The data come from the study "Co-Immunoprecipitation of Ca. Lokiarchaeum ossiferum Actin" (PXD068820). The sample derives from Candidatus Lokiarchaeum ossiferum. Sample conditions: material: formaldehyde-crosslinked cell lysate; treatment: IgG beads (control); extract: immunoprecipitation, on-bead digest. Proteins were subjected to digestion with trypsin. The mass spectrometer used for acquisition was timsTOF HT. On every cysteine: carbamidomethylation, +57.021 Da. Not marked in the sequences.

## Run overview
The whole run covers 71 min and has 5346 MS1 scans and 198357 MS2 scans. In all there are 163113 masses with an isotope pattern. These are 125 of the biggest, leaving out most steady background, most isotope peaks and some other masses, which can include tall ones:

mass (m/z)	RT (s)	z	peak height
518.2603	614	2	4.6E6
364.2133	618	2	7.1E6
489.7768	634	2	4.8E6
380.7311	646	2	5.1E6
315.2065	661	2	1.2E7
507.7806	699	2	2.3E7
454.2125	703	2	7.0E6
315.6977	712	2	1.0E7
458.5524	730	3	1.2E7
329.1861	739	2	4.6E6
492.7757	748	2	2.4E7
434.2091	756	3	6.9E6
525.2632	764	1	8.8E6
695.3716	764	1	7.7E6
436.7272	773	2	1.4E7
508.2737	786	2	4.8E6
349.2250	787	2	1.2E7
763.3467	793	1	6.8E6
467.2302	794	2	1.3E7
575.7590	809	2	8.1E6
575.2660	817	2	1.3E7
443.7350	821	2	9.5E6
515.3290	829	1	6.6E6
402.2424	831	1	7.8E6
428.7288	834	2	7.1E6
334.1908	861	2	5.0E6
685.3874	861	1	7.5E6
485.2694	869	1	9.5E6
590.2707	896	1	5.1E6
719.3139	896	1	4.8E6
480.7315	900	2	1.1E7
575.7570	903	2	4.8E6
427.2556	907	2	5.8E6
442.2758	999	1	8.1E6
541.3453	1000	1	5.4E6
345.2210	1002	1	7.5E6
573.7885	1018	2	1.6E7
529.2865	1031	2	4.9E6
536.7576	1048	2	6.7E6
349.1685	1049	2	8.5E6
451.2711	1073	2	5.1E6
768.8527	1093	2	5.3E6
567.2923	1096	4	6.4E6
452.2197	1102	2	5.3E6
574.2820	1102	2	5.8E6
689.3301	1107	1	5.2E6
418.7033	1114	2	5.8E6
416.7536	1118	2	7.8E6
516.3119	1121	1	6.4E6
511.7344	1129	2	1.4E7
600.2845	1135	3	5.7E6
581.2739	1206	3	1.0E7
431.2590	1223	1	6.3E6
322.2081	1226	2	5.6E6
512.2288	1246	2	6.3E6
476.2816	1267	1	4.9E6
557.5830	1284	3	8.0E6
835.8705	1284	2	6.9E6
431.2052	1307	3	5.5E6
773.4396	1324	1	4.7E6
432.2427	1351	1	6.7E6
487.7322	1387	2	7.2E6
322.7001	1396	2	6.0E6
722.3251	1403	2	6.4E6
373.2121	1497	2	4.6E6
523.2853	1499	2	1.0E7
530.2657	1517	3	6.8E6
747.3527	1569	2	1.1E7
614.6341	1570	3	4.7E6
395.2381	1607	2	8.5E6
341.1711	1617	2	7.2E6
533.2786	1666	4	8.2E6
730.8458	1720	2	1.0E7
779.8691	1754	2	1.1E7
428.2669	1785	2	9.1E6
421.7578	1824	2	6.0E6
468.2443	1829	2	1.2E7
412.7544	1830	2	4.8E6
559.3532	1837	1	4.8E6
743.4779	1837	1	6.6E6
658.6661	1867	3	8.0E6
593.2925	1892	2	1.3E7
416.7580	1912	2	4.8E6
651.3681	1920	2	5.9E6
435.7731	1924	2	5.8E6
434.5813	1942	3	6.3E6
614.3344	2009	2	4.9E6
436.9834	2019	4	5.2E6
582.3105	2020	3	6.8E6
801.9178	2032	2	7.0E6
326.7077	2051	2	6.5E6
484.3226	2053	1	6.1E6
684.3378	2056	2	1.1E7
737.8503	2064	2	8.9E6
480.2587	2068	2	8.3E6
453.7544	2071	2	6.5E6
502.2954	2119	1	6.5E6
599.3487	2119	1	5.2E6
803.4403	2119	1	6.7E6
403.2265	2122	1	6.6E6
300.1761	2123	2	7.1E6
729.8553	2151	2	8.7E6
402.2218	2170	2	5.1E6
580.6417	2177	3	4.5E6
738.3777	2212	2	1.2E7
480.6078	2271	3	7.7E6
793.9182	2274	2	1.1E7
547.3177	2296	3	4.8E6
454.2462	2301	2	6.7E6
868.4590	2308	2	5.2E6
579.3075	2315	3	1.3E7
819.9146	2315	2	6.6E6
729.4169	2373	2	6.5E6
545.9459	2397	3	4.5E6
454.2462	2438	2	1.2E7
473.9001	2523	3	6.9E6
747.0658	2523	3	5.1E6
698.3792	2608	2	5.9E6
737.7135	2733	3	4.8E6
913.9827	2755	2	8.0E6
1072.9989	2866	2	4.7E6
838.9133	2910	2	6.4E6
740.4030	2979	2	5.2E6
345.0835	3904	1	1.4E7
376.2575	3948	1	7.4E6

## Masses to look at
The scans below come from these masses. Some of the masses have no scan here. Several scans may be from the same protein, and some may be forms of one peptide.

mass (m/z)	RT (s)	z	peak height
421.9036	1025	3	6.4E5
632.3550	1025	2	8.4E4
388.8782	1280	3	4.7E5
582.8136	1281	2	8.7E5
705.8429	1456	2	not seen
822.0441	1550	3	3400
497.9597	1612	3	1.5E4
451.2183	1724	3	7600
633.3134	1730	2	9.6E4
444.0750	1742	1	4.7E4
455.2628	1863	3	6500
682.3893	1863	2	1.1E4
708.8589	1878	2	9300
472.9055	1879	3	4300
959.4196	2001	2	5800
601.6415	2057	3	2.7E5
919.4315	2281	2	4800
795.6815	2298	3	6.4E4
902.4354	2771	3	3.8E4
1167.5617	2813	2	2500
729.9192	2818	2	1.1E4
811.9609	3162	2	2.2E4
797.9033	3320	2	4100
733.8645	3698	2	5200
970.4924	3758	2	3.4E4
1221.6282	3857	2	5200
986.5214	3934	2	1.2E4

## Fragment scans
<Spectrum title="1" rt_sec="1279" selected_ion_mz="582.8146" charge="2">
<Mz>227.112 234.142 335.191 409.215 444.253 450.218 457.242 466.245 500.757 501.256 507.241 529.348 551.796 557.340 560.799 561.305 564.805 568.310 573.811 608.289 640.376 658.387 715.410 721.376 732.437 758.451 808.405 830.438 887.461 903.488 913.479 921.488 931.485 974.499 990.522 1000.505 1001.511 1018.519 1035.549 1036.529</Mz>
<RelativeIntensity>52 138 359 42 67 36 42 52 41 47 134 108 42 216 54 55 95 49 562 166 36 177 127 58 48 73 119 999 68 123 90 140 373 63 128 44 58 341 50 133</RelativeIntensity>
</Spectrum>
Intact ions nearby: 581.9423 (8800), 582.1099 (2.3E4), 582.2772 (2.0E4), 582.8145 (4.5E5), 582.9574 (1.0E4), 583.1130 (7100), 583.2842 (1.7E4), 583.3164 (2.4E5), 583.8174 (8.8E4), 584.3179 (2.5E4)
Likeliest peptide: SRISITGDTSK
Confidence: 0.75
Marked peaks:
m/z 227.112: b2-17
m/z 234.142: y2
m/z 335.191: y3
m/z 444.253: b4
m/z 450.218: y4
m/z 457.242: b9-18^2+
m/z 466.245: b9^2+
m/z 500.757: b10-18^2+
m/z 501.256: b10-18^2+ 13C
m/z 507.241: y5
m/z 529.348: a5
m/z 557.340: b5
m/z 573.811: prec-18^2+
m/z 608.289: y6
m/z 640.376: b6-18
m/z 658.387: b6
m/z 715.410: b7
m/z 721.376: y7
m/z 808.405: y8
m/z 830.438: b8
m/z 903.488: a9
m/z 913.479: b9-18
m/z 921.488: y9
m/z 931.485: b9
m/z 990.522: a10
m/z 1000.505: b10-18
m/z 1018.519: b10

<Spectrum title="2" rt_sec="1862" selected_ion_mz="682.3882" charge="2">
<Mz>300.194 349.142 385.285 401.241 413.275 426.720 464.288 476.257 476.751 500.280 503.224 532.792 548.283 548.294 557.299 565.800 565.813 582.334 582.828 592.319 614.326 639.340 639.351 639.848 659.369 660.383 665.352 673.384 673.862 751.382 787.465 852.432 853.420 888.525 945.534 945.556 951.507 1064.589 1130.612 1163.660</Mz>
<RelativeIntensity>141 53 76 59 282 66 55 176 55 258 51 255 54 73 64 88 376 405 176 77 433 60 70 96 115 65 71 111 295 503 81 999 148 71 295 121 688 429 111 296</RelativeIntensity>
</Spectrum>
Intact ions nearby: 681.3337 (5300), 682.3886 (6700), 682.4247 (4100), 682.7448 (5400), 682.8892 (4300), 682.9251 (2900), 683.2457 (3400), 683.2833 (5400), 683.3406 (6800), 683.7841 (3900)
Likeliest peptide: SIVIVTHNPEVR
Confidence: 0.99
Source protein: Vitamin B12 import ATP-binding protein BtuD (NEF87_000850, A0ABY6HM24)
Marked peaks:
m/z 300.194: b3
m/z 385.285: a4
m/z 413.275: b4
m/z 426.720: y7^2+
m/z 476.257: y8^2+
m/z 500.280: y4
m/z 532.792: y9^2+
m/z 582.334: y10^2+
m/z 614.326: y5
m/z 673.384: prec-18^2+
m/z 673.862: prec-17^2+
m/z 751.382: y6
m/z 852.432: y7
m/z 951.507: y8
m/z 1064.589: y9
m/z 1163.660: y10

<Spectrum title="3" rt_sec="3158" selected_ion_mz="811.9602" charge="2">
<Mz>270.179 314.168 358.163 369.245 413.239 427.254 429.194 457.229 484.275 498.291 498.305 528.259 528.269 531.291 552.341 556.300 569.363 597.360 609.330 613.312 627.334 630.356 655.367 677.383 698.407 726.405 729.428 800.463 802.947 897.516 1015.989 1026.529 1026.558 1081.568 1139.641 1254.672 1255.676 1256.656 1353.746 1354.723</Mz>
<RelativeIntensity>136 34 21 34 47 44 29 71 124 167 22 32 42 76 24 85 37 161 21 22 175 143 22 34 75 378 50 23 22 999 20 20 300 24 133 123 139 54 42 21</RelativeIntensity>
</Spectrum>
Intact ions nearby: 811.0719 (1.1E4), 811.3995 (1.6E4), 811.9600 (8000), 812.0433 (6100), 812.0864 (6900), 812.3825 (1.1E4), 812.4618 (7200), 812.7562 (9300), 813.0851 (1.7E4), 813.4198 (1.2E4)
Likeliest peptide: AVVVDLEPAVVENIR
Confidence: 0.99
Source protein: Tubulin-like protein CetZ (NEF87_000710, A0ABY6HLN7)
Marked peaks:
m/z 270.179: b3
m/z 314.168: int. VVD
m/z 358.163: int. DLE
m/z 369.245: b4
m/z 413.239: int. VVVD
m/z 427.254: int. VVDL
m/z 457.229: int. VDLE
m/z 484.275: b5
m/z 531.291: y4
m/z 569.363: a6
m/z 597.360: b6
m/z 630.356: y5
m/z 698.407: a7
m/z 726.405: b7
m/z 729.428: y6
m/z 800.463: y7
m/z 802.947: prec-18^2+
m/z 897.516: y8
m/z 1026.558: y9
m/z 1139.641: y10
m/z 1254.672: y11
m/z 1255.676: y11 13C
m/z 1353.746: y12

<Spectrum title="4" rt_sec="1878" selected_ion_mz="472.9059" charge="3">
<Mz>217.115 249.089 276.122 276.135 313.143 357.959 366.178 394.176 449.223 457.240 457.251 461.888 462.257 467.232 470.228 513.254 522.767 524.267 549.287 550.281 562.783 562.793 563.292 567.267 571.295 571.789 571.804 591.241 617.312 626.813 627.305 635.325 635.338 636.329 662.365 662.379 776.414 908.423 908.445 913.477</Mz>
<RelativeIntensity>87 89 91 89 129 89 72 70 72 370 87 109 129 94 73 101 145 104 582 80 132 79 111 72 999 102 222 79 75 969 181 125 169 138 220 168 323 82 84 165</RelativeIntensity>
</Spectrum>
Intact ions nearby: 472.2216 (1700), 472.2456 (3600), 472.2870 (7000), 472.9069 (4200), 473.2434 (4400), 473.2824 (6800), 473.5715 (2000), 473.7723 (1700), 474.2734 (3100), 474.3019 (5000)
Likeliest peptide: FQVEHNISDISK
Confidence: 0.99
Source protein: DNA topoisomerase (ATP-hydrolyzing) (NEF87_004584, A0ABY6I0S3)
Marked peaks:
m/z 217.115: y2-17
m/z 276.135: b2
m/z 366.178: int. VEH
m/z 457.240: y8^2+
m/z 462.257: y4
m/z 467.232: prec-17^3+
m/z 513.254: y9-17^2+
m/z 549.287: y5
m/z 562.783: y10-17^2+
m/z 571.295: y10^2+
m/z 635.325: y11^2+
m/z 662.379: y6
m/z 776.414: y7
m/z 913.477: y8

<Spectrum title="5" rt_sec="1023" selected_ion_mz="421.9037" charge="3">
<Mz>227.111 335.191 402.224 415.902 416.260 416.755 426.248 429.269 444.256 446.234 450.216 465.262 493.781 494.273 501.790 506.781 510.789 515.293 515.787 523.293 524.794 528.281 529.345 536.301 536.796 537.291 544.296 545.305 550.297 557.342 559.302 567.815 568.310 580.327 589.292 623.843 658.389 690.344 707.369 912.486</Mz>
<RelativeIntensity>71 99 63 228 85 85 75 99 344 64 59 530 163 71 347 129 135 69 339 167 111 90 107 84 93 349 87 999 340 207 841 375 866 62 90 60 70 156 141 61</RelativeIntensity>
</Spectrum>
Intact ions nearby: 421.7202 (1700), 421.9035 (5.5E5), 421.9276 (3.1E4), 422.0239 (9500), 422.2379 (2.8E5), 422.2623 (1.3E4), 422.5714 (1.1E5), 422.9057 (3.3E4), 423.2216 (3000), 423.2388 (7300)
Likeliest peptide: SRISITRDTSK
Confidence: 0.99
Marked peaks:
m/z 335.191: y3
m/z 415.902: prec-18^3+
m/z 416.260: a4
m/z 426.248: b4-18
m/z 444.256: b4
m/z 450.216: y4
m/z 465.262: b8^2+
m/z 506.781: b9-18^2+
m/z 510.789: y9^2+
m/z 515.787: b9^2+
m/z 529.345: a5
m/z 550.297: b10-18^2+
m/z 557.342: b5
m/z 559.302: b10^2+
m/z 580.327: y10-17^2+
m/z 589.292: y5-17
m/z 658.389: b6
m/z 690.344: y6-17
m/z 707.369: y6
m/z 912.486: b8-17

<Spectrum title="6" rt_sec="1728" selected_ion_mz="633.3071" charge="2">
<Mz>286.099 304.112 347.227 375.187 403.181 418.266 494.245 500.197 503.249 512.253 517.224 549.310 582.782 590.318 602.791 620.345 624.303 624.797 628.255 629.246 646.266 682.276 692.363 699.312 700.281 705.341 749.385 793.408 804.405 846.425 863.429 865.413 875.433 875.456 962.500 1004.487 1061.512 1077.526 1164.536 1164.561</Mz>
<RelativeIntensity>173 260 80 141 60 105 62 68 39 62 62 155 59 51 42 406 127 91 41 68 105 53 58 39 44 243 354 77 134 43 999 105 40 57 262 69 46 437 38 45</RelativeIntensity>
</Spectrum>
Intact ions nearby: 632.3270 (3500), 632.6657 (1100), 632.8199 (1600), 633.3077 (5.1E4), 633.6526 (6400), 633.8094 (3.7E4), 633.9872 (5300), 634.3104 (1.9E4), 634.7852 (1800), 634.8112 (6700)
Likeliest peptide: TSDVNEAMATVK
Confidence: 0.99
Source protein: Tubulin-like protein CetZ (NEF87_000710, A0ABY6HLN7)
Marked peaks:
m/z 286.099: b3-18
m/z 304.112: b3
m/z 347.227: y3
m/z 375.187: a4
m/z 403.181: b4
m/z 418.266: y4
m/z 500.197: b5-17
m/z 517.224: b5
m/z 549.310: y5
m/z 582.782: y11^2+
m/z 620.345: y6
m/z 624.303: prec-18^2+
m/z 624.797: prec-17^2+
m/z 628.255: b6-18
m/z 629.246: b6-17
m/z 646.266: b6
m/z 700.281: b7-17
m/z 749.385: y7
m/z 863.429: y8
m/z 962.500: y9
m/z 1077.526: y10
m/z 1164.561: y11

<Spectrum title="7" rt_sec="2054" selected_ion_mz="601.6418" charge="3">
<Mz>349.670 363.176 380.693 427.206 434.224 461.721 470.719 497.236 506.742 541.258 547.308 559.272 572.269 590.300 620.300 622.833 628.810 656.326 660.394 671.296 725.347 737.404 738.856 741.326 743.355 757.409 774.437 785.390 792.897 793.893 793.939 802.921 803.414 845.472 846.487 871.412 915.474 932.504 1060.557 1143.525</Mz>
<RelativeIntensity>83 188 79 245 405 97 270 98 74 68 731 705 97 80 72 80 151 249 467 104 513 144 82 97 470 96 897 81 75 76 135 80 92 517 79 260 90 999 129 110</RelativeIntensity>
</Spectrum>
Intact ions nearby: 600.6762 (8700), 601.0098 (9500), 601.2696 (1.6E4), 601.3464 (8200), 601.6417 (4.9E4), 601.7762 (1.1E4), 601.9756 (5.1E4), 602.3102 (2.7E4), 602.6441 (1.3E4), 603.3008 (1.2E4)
Likeliest peptide: no confident match

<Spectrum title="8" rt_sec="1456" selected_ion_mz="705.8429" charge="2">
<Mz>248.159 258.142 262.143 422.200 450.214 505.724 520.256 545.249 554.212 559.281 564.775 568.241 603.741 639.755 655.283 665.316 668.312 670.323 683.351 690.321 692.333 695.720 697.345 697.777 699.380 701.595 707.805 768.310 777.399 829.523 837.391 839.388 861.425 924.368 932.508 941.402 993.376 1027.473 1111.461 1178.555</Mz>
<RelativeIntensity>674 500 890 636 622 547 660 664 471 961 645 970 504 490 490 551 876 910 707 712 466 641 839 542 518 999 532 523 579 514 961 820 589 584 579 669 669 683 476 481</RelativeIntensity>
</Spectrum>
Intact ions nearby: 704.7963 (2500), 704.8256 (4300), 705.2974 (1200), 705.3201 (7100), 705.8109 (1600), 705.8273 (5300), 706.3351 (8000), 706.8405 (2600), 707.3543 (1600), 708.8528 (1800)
Likeliest peptide: none found

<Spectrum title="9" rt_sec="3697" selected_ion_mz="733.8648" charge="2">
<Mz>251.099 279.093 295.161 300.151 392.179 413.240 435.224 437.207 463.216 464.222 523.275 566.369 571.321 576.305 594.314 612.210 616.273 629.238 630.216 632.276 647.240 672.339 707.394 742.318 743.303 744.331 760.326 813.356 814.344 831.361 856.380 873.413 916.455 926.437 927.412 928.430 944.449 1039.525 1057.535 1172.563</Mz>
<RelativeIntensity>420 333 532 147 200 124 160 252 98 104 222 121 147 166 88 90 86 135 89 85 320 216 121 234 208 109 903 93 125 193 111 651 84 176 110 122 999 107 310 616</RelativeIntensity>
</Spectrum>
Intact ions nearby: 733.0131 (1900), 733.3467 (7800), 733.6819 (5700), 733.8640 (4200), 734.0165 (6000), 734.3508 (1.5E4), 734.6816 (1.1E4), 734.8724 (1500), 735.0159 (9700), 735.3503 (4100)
Likeliest peptide: ISQGDMQLAIDYL
Confidence: 0.99
Source protein: DNA-binding protein HMt-2 (NEF87_005109, A0ABY6I2C3)
Marked peaks:
m/z 295.161: y2
m/z 392.179: y3-18
m/z 413.240: int. LAID
m/z 463.216: int. AIDY
m/z 523.275: y4
m/z 576.305: y5-18
m/z 594.314: y5
m/z 632.276: b6
m/z 707.394: y6
m/z 742.318: b7-18
m/z 743.303: b7-17
m/z 760.326: b7
m/z 856.380: b8-17
m/z 873.413: b8
m/z 916.455: a9
m/z 926.437: b9-18
m/z 927.412: b9-17
m/z 944.449: b9
m/z 1039.525: b10-18
m/z 1057.535: b10
m/z 1172.563: b11

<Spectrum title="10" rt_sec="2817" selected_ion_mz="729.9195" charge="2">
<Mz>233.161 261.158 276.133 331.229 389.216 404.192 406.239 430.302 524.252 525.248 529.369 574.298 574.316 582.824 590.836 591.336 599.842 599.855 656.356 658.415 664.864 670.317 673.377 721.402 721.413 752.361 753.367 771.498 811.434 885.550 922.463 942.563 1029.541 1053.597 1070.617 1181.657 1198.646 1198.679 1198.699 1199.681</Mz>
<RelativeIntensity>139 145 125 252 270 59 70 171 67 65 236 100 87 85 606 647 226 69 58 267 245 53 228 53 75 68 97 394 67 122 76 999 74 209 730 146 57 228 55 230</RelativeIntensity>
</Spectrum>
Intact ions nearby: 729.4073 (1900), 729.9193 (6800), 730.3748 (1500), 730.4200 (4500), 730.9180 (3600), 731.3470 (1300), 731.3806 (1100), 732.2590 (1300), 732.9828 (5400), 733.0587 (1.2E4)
Likeliest peptide: IFQQGNLEVVALK
Confidence: 0.99
Source protein: Vitamin B12 import ATP-binding protein BtuD (NEF87_000850, A0ABY6HM24)
Marked peaks:
m/z 233.161: a2
m/z 261.158: b2
m/z 276.133: int. FQ
m/z 331.229: y3
m/z 389.216: b3
m/z 404.192: int. FQQ
m/z 430.302: y4
m/z 529.369: y5
m/z 574.298: b5
m/z 590.836: y11-18^2+
m/z 591.336: y11-17^2+
m/z 599.842: y11^2+
m/z 658.415: y6
m/z 664.864: y12-17^2+
m/z 673.377: y12^2+
m/z 721.402: prec-17^2+
m/z 771.498: y7
m/z 885.550: y8
m/z 942.563: y9
m/z 1029.541: b9
m/z 1053.597: y10-17
m/z 1070.617: y10
m/z 1181.657: y11-17
m/z 1198.679: y11
m/z 1199.681: y11 13C

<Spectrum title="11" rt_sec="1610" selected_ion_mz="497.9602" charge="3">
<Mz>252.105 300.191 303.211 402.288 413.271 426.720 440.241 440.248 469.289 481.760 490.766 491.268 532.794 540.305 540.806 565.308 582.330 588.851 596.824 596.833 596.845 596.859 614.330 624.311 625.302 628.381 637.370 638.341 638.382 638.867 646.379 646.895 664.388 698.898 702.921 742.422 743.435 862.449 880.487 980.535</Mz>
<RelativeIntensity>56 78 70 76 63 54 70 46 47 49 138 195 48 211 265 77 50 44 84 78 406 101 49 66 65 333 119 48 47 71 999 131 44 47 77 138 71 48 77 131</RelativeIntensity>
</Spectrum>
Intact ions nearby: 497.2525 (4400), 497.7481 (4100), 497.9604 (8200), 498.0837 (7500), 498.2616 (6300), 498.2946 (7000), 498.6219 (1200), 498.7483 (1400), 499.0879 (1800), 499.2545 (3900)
Compared with scan 2, the neutral mass is about 128.10 Da heavier. The peaks in common include scan 2's b3 and b4. Shifted by that mass, divided by the ion's charge: scan 2's y4 to 628.381 (y5 here), y5 to 742.422 (y6 here), y7 to 980.535 (y8 here), y7^2+ to 490.766 (y8^2+ here), y8^2+ to 540.305 (y9^2+ here).
Likeliest peptide: SIVIVTHNPEVRK
Confidence: 0.99
Source protein: Vitamin B12 import ATP-binding protein BtuD (NEF87_000850, A0ABY6HM24)
Marked peaks:
m/z 300.191: b3
m/z 303.211: y2
m/z 402.288: y3
m/z 413.271: b4
m/z 440.241: y7^2+
m/z 481.760: y8-18^2+
m/z 490.766: y8^2+
m/z 540.305: y9^2+
m/z 540.806: y9^2+ 13C
m/z 596.845: y10^2+
m/z 628.381: y5
m/z 637.370: y11-18^2+
m/z 646.379: y11^2+
m/z 664.388: b12-18^2+
m/z 702.921: y12^2+
m/z 742.422: y6
m/z 862.449: y7-17
m/z 980.535: y8

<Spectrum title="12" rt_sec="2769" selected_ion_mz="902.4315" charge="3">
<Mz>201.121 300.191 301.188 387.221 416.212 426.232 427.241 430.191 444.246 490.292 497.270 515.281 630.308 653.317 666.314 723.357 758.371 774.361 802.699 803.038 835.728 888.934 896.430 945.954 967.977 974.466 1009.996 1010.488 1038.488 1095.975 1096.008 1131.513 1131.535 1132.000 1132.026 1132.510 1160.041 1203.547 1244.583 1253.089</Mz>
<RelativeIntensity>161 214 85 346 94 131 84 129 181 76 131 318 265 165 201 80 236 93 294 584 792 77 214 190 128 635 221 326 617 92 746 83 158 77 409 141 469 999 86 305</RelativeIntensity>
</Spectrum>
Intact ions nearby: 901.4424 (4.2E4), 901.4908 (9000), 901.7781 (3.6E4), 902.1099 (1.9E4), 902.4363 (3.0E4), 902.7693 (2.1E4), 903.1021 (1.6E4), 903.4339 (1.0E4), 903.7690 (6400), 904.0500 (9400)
Likeliest peptide: SIVSGADGAGNNFAIGFNEHGAETLEK
Confidence: 0.90
Source protein: Tubulin-like protein CetZ (NEF87_000710, A0ABY6HLN7)
Marked peaks:
m/z 201.121: b2
m/z 300.191: b3
m/z 387.221: b4
m/z 426.232: b5-18
m/z 444.246: b5
m/z 490.292: y4
m/z 497.270: b6-18
m/z 515.281: b6
m/z 630.308: b7
m/z 666.314: y12^2+
m/z 758.371: b9
m/z 835.728: y25^3+
m/z 888.934: y16^2+
m/z 896.430: prec-18^3+
m/z 945.954: y17^2+
m/z 974.466: y18^2+
m/z 1009.996: y19^2+
m/z 1010.488: y19^2+ 13C
m/z 1038.488: y20^2+
m/z 1096.008: y21^2+
m/z 1131.535: y22^2+
m/z 1132.026: y22^2+ 13C
m/z 1160.041: y23^2+
m/z 1203.547: y24^2+
m/z 1244.583: y25-17^2+
m/z 1253.089: y25^2+

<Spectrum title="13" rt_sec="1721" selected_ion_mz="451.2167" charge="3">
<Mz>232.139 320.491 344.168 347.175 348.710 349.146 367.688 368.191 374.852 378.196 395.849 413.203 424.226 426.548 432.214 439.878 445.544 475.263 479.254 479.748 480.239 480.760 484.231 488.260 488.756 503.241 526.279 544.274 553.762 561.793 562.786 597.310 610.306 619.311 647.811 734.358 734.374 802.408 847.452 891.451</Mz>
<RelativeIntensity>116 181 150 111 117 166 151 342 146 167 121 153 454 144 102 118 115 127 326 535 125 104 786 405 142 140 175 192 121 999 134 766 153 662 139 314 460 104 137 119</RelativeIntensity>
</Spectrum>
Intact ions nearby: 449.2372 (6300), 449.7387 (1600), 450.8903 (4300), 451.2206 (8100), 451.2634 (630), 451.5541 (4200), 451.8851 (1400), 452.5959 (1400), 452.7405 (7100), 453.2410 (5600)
Likeliest peptide: GGDFQLHLHDGR
Confidence: 0.99
Source protein: Small ribosomal subunit protein eS4 (rps4e, A0ABY6HV52)
Marked peaks:
m/z 232.139: y2
m/z 367.688: y6^2+
m/z 424.226: y7^2+
m/z 432.214: y11^3+
m/z 445.544: prec-17^3+
m/z 479.254: y8-18^2+
m/z 479.748: y8-17^2+
m/z 484.231: y4
m/z 488.260: y8^2+
m/z 503.241: b9^2+
m/z 526.279: int. FQLH
m/z 561.793: y9^2+
m/z 597.310: y5
m/z 610.306: y10-18^2+
m/z 619.311: y10^2+
m/z 647.811: y11^2+
m/z 734.374: y6
m/z 847.452: y7

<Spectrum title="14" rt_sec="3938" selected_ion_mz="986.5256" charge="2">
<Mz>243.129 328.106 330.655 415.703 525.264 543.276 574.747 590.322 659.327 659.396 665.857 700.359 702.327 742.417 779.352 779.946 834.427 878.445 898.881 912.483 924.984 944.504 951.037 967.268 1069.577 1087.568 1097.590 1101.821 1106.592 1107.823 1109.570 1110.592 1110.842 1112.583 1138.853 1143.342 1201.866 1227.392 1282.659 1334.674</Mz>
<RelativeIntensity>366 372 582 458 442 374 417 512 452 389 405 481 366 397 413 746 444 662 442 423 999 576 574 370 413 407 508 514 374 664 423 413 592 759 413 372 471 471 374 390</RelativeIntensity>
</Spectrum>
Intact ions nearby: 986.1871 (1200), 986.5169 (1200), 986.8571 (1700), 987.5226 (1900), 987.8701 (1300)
Likeliest peptide: not identified

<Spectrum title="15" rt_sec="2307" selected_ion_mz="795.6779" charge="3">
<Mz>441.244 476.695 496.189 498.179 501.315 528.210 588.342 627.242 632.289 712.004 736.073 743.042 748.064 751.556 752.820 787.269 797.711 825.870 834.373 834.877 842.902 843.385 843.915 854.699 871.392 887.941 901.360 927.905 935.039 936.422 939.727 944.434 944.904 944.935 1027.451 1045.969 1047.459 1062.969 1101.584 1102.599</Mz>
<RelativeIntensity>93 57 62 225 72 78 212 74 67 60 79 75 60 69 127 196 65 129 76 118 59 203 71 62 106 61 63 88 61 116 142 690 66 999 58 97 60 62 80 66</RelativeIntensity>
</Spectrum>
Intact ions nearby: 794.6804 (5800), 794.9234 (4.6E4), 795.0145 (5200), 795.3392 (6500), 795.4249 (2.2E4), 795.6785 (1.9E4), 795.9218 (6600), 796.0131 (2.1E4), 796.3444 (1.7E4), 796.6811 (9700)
Likeliest peptide: no confident match

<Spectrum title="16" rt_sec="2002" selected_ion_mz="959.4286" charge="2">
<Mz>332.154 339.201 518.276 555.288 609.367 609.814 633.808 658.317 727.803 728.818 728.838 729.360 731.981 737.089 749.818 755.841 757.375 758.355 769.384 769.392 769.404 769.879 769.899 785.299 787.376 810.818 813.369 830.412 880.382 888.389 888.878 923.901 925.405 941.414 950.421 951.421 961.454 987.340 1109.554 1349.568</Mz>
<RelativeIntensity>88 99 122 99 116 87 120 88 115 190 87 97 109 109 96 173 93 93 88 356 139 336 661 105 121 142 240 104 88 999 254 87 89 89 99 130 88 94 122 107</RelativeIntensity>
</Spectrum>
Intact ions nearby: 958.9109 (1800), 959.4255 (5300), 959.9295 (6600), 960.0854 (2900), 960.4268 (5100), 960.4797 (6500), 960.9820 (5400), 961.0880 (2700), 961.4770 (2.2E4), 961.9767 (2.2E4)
Likeliest peptide: AAPVTEEDDDEDIEIEK
Confidence: 0.90
Source protein: Uncharacterized protein (NEF87_003782, A0ABY6HYV5)
Marked peaks:
m/z 339.201: b4
m/z 518.276: y4
m/z 729.360: y6-17
m/z 813.369: b8
m/z 888.389: y15^2+
m/z 923.901: y16^2+
m/z 950.421: prec-18^2+
m/z 1349.568: y11

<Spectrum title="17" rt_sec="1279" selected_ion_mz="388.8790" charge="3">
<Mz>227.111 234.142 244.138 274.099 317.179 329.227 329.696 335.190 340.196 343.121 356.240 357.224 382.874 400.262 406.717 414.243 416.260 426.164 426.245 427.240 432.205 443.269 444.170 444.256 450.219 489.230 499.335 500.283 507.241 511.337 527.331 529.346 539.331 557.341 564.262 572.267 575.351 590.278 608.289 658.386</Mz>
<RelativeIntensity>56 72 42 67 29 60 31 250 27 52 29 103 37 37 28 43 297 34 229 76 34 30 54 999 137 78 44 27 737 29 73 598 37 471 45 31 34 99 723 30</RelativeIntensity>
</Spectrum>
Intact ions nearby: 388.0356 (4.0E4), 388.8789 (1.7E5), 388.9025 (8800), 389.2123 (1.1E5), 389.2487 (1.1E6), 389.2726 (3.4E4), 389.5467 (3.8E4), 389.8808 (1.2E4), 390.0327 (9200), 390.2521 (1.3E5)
Likeliest peptide: SRISITGDTSK
Confidence: 0.75
Marked peaks:
m/z 227.111: b2-17
m/z 234.142: y2
m/z 244.138: b2
m/z 317.179: y3-18
m/z 329.227: a3
m/z 329.696: b6^2+
m/z 335.190: y3
m/z 340.196: b3-17
m/z 357.224: b3
m/z 382.874: prec-18^3+
m/z 406.717: b8-18^2+
m/z 416.260: a4
m/z 426.245: b4-18
m/z 432.205: y4-18
m/z 444.256: b4
m/z 450.219: y4
m/z 489.230: y5-18
m/z 507.241: y5
m/z 529.346: a5
m/z 539.331: b5-18
m/z 557.341: b5
m/z 590.278: y6-18
m/z 608.289: y6
m/z 658.386: b6

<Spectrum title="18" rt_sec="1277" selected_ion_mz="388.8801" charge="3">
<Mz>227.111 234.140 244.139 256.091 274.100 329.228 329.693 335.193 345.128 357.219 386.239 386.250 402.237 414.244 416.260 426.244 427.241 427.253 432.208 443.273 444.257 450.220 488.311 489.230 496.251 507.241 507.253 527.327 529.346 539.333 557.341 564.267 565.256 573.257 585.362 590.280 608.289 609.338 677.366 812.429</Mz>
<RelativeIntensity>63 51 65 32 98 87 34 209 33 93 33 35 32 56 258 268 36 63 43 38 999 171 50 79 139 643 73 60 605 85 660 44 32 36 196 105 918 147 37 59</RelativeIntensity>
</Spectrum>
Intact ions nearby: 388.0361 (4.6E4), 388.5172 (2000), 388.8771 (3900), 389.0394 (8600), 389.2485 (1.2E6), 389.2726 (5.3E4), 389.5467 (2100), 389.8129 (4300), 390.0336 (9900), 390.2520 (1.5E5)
Likeliest peptide: SRISITGDTSK
Confidence: 0.75
Marked peaks:
m/z 227.111: b2-17
m/z 244.139: b2
m/z 329.228: a3
m/z 335.193: y3
m/z 416.260: a4
m/z 426.244: b4-18
m/z 432.208: y4-18
m/z 444.257: b4
m/z 450.220: y4
m/z 489.230: y5-18
m/z 507.241: y5
m/z 529.346: a5
m/z 539.333: b5-18
m/z 557.341: b5
m/z 590.280: y6-18
m/z 608.289: y6
m/z 812.429: b8-18

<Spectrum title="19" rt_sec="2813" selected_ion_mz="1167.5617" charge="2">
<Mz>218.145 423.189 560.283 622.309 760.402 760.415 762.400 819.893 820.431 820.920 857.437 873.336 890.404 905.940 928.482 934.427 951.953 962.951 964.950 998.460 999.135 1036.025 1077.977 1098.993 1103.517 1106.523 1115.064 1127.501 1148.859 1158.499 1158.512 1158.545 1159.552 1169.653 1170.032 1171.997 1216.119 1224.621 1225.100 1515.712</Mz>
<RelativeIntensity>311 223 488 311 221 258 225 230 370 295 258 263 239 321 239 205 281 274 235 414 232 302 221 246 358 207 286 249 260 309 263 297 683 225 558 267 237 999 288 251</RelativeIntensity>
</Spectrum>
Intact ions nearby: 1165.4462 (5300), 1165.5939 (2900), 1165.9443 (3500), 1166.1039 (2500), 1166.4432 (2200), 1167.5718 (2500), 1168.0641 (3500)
Likeliest peptide: NGFIQSLNDDPSQSTNVLGEAK
Confidence: 0.40
Marked peaks:
m/z 560.283: b5
m/z 760.402: b7
m/z 951.953: y18^2+
m/z 1158.545: prec-18^2+

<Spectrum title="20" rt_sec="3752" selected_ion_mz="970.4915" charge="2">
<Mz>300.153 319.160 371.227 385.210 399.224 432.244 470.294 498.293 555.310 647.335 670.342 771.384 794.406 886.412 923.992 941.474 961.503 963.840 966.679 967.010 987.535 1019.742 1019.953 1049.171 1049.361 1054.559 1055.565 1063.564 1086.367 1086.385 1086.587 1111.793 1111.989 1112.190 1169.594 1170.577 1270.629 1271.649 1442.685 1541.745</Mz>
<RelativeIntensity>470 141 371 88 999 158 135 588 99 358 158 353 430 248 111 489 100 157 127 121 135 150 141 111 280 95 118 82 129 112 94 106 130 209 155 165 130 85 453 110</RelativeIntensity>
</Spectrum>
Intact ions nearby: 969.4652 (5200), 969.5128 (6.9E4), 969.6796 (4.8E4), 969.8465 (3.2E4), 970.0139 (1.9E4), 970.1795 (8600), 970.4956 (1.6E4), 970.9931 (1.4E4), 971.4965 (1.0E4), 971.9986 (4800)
Likeliest peptide: AIDVVGDTDIFFNTIGDK
Confidence: 0.99
Source protein: Tubulin-like protein CetZ (NEF87_000710, A0ABY6HLN7)
Marked peaks:
m/z 300.153: b3
m/z 319.160: y3
m/z 371.227: a4
m/z 399.224: b4
m/z 432.244: y4
m/z 470.294: a5
m/z 498.293: b5
m/z 555.310: b6
m/z 647.335: y6
m/z 670.342: b7
m/z 771.384: b8
m/z 794.406: y7
m/z 886.412: b9
m/z 941.474: y8
m/z 1054.559: y9
m/z 1055.565: y9 13C
m/z 1169.594: y10
m/z 1270.629: y11
m/z 1442.685: y13
m/z 1541.745: y14

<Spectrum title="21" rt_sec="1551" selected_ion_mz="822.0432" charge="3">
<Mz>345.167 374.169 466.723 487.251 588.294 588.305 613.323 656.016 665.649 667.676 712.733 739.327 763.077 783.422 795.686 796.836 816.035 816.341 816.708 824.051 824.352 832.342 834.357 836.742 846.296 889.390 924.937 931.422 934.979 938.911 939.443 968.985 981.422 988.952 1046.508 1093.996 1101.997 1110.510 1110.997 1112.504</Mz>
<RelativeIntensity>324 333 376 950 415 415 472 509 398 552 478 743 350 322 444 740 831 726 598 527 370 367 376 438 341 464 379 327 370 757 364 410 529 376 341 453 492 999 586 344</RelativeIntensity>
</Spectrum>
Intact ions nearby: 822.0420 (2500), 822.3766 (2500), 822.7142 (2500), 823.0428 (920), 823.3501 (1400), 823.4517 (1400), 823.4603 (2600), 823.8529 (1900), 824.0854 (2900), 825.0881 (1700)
Likeliest peptide: MIENENESSKTDVDANVTPQDK
Confidence: 0.90
Source protein: Vitamin B12 import ATP-binding protein BtuD (NEF87_000850, A0ABY6HM24)
Marked peaks:
m/z 374.169: b3
m/z 487.251: y4
m/z 588.294: y5
m/z 739.327: b13^2+
m/z 796.836: b14^2+
m/z 816.035: prec-18^3+
m/z 889.390: b16^2+
m/z 938.911: b17^2+
m/z 988.952: y18^2+
m/z 1101.997: b20^2+
m/z 1110.510: y20^2+

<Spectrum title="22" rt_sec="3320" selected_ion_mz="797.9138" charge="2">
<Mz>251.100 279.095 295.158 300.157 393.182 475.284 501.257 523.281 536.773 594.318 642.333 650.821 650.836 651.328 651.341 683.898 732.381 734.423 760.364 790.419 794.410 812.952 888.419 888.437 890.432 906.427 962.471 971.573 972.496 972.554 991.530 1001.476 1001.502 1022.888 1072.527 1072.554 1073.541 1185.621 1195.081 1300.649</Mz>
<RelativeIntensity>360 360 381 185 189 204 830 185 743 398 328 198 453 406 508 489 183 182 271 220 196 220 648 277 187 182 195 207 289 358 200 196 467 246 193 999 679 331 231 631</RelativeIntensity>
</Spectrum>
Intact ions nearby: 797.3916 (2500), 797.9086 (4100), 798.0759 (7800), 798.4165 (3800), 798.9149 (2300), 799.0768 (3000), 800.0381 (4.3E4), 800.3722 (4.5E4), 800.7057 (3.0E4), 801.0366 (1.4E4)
Compared with scan 9, this peptide measures about 128.10 Da heavier. Shared peaks include that scan's y4 and y5. Shifted by that mass: scan 9's b6 to 760.364 (b7 here), b7 to 888.419 (b8 here), b8 to 1001.502 (b9 here), b9 to 1072.554 (b10 here), b10 to 1185.621 (b11 here).
Likeliest peptide: KISQGDMQLAIDYL
Confidence: 0.90
Source protein: DNA-binding protein HMt-2 (NEF87_005109, A0ABY6I2C3)
Marked peaks:
m/z 251.100: int. DY-28
m/z 279.095: int. DY
m/z 300.157: int. AID
m/z 501.257: b9^2+
m/z 523.281: y4
m/z 536.773: b10^2+
m/z 594.318: y5
m/z 650.836: b12^2+
m/z 651.341: b12^2+ 13C
m/z 760.364: b7
m/z 888.419: b8
m/z 1001.502: b9
m/z 1072.554: b10
m/z 1185.621: b11
m/z 1300.649: b12

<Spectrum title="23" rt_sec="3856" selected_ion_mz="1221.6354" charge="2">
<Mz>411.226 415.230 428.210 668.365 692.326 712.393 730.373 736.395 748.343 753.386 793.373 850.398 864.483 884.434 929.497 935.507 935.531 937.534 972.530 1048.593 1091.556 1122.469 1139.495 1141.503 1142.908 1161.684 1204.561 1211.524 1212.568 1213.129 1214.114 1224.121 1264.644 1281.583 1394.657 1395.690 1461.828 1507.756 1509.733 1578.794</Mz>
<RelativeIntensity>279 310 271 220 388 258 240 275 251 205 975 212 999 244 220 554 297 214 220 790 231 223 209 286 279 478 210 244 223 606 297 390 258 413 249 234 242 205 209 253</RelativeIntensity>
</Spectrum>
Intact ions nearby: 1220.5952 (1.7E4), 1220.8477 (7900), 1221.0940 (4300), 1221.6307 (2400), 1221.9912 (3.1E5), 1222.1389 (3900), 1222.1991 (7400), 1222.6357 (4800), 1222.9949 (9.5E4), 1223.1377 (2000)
Likeliest peptide: SGSLTEAFGMGTAAIIAPVGSITYK
Confidence: 0.90
Source protein: Branched-chain-amino-acid transaminase (NEF87_001447, A0ABY6HQJ4)
Marked peaks:
m/z 411.226: y3
m/z 428.210: b5-18
m/z 668.365: y6
m/z 793.373: b8
m/z 850.398: b9
m/z 864.483: y8
m/z 935.531: y9
m/z 1048.593: y10
m/z 1139.495: b12
m/z 1161.684: y11
m/z 1213.129: prec-17^2+
m/z 1281.583: b14
m/z 1394.657: b15
m/z 1461.828: y15
m/z 1507.756: b16
m/z 1578.794: b17

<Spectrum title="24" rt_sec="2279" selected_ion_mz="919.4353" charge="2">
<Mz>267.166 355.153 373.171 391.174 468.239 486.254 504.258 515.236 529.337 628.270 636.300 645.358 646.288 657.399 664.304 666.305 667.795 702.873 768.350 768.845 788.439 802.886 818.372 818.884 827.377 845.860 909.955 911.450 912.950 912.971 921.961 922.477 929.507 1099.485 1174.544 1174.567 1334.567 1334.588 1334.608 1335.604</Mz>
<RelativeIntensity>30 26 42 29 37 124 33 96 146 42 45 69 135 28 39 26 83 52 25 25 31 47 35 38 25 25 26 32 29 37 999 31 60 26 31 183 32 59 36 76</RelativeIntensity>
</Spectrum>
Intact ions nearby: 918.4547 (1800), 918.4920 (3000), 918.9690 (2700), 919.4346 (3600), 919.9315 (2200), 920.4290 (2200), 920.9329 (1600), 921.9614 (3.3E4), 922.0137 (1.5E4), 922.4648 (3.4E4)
Likeliest peptide: TTTSICPECMQPITAK
Confidence: 0.90
Source protein: 7,8-dihydro-6-hydroxymethylpterin dimethyltransferase (NEF87_003027, A0ABY6HT98)
Marked peaks:
m/z 373.171: b4-18
m/z 486.254: b5-18
m/z 504.258: b5
m/z 529.337: y5
m/z 646.288: b6-18
m/z 657.399: y6
m/z 664.304: b6
m/z 667.795: y11^2+
m/z 788.439: y7
m/z 818.372: y14^2+
m/z 1174.567: y10
m/z 1334.588: y11

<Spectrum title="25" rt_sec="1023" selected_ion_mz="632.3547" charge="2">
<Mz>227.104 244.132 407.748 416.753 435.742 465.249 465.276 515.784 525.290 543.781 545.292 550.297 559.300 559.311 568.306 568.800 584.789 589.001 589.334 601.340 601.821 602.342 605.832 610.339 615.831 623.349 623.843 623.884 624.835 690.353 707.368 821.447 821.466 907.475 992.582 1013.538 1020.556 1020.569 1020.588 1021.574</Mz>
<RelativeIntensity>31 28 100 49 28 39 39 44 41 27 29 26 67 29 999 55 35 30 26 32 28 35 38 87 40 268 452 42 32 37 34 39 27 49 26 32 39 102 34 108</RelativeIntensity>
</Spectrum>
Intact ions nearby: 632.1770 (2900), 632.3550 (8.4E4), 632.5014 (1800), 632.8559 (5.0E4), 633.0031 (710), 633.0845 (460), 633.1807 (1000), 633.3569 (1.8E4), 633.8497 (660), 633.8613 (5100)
The same neutral mass as scan 5, in a different charge state and at about the same time. Recurring here: that scan's b9^2+, b10^2+ and y6.
Likeliest peptide: SRISITRDTSK
Confidence: 0.99
Marked peaks:
m/z 407.748: b7^2+
m/z 515.784: b9^2+
m/z 550.297: b10-18^2+
m/z 559.300: b10^2+
m/z 623.349: prec-18^2+
m/z 623.843: prec-17^2+
m/z 707.368: y6
m/z 907.475: y8
m/z 1013.538: b9-17
m/z 1020.569: y9
m/z 1021.574: y9 13C

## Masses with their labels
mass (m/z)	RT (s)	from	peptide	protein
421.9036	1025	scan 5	SRISITRDTSK	-
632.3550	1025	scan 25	SRISITRDTSK	-
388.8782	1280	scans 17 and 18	SRISITGDTSK (uncertain)	-
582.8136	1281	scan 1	SRISITGDTSK (uncertain)	-
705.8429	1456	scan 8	unknown	-
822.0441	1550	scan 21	MIENENESSKTDVDANVTPQDK	Vitamin B12 import ATP-binding protein BtuD (A0ABY6HM24)
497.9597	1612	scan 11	SIVIVTHNPEVRK	Vitamin B12 import ATP-binding protein BtuD (A0ABY6HM24)
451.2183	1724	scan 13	GGDFQLHLHDGR	rps4e
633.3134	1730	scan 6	TSDVNEAMATVK	Tubulin-like protein CetZ (A0ABY6HLN7)
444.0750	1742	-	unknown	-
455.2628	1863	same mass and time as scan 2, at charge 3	SIVIVTHNPEVR	Vitamin B12 import ATP-binding protein BtuD (A0ABY6HM24)
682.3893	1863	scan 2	SIVIVTHNPEVR	Vitamin B12 import ATP-binding protein BtuD (A0ABY6HM24)
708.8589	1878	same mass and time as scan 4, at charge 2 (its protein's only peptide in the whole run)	FQVEHNISDISK	DNA topoisomerase (ATP-hydrolyzing) (A0ABY6I0S3) (rests on one peptide)
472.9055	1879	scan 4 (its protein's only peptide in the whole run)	FQVEHNISDISK	DNA topoisomerase (ATP-hydrolyzing) (A0ABY6I0S3) (rests on one peptide)
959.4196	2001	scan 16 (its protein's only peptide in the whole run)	AAPVTEEDDDEDIEIEK	Uncharacterized protein (A0ABY6HYV5) (rests on one peptide)
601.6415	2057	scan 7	unknown	-
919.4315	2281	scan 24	TTTSICPECMQPITAK	7,8-dihydro-6-hydroxymethylpterin dimethyltransferase (A0ABY6HT98)
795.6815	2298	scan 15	unknown	-
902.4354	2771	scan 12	SIVSGADGAGNNFAIGFNEHGAETLEK	Tubulin-like protein CetZ (A0ABY6HLN7)
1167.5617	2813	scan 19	NGFIQSLNDDPSQSTNVLGEAK (only a guess)	-
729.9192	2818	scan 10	IFQQGNLEVVALK	Vitamin B12 import ATP-binding protein BtuD (A0ABY6HM24)
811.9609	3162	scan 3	AVVVDLEPAVVENIR	Tubulin-like protein CetZ (A0ABY6HLN7)
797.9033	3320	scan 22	KISQGDMQLAIDYL	DNA-binding protein HMt-2 (A0ABY6I2C3)
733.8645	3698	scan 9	ISQGDMQLAIDYL	DNA-binding protein HMt-2 (A0ABY6I2C3)
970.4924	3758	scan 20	AIDVVGDTDIFFNTIGDK	Tubulin-like protein CetZ (A0ABY6HLN7)
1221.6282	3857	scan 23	SGSLTEAFGMGTAAIIAPVGSITYK	Branched-chain-amino-acid transaminase (A0ABY6HQJ4)
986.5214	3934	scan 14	unknown	-

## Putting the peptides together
- Scans 2, 10, 11 and 21: 4 peptides of Vitamin B12 import ATP-binding protein BtuD (NEF87_000850, A0ABY6HM24). These scans cover residues 1-22, 41-53 and 226-238 of its 363 residues.
- Scans 3, 6, 12 and 20: 4 peptides of Tubulin-like protein CetZ (NEF87_000710, A0ABY6HLN7). These scans cover residues 38-55, 60-74, 85-111 and 319-330 of its 423 residues.
- Scans 9 and 22: 2 peptides of DNA-binding protein HMt-2 (NEF87_005109, A0ABY6I2C3). These scans cover residues 59-72 of its 72 residues.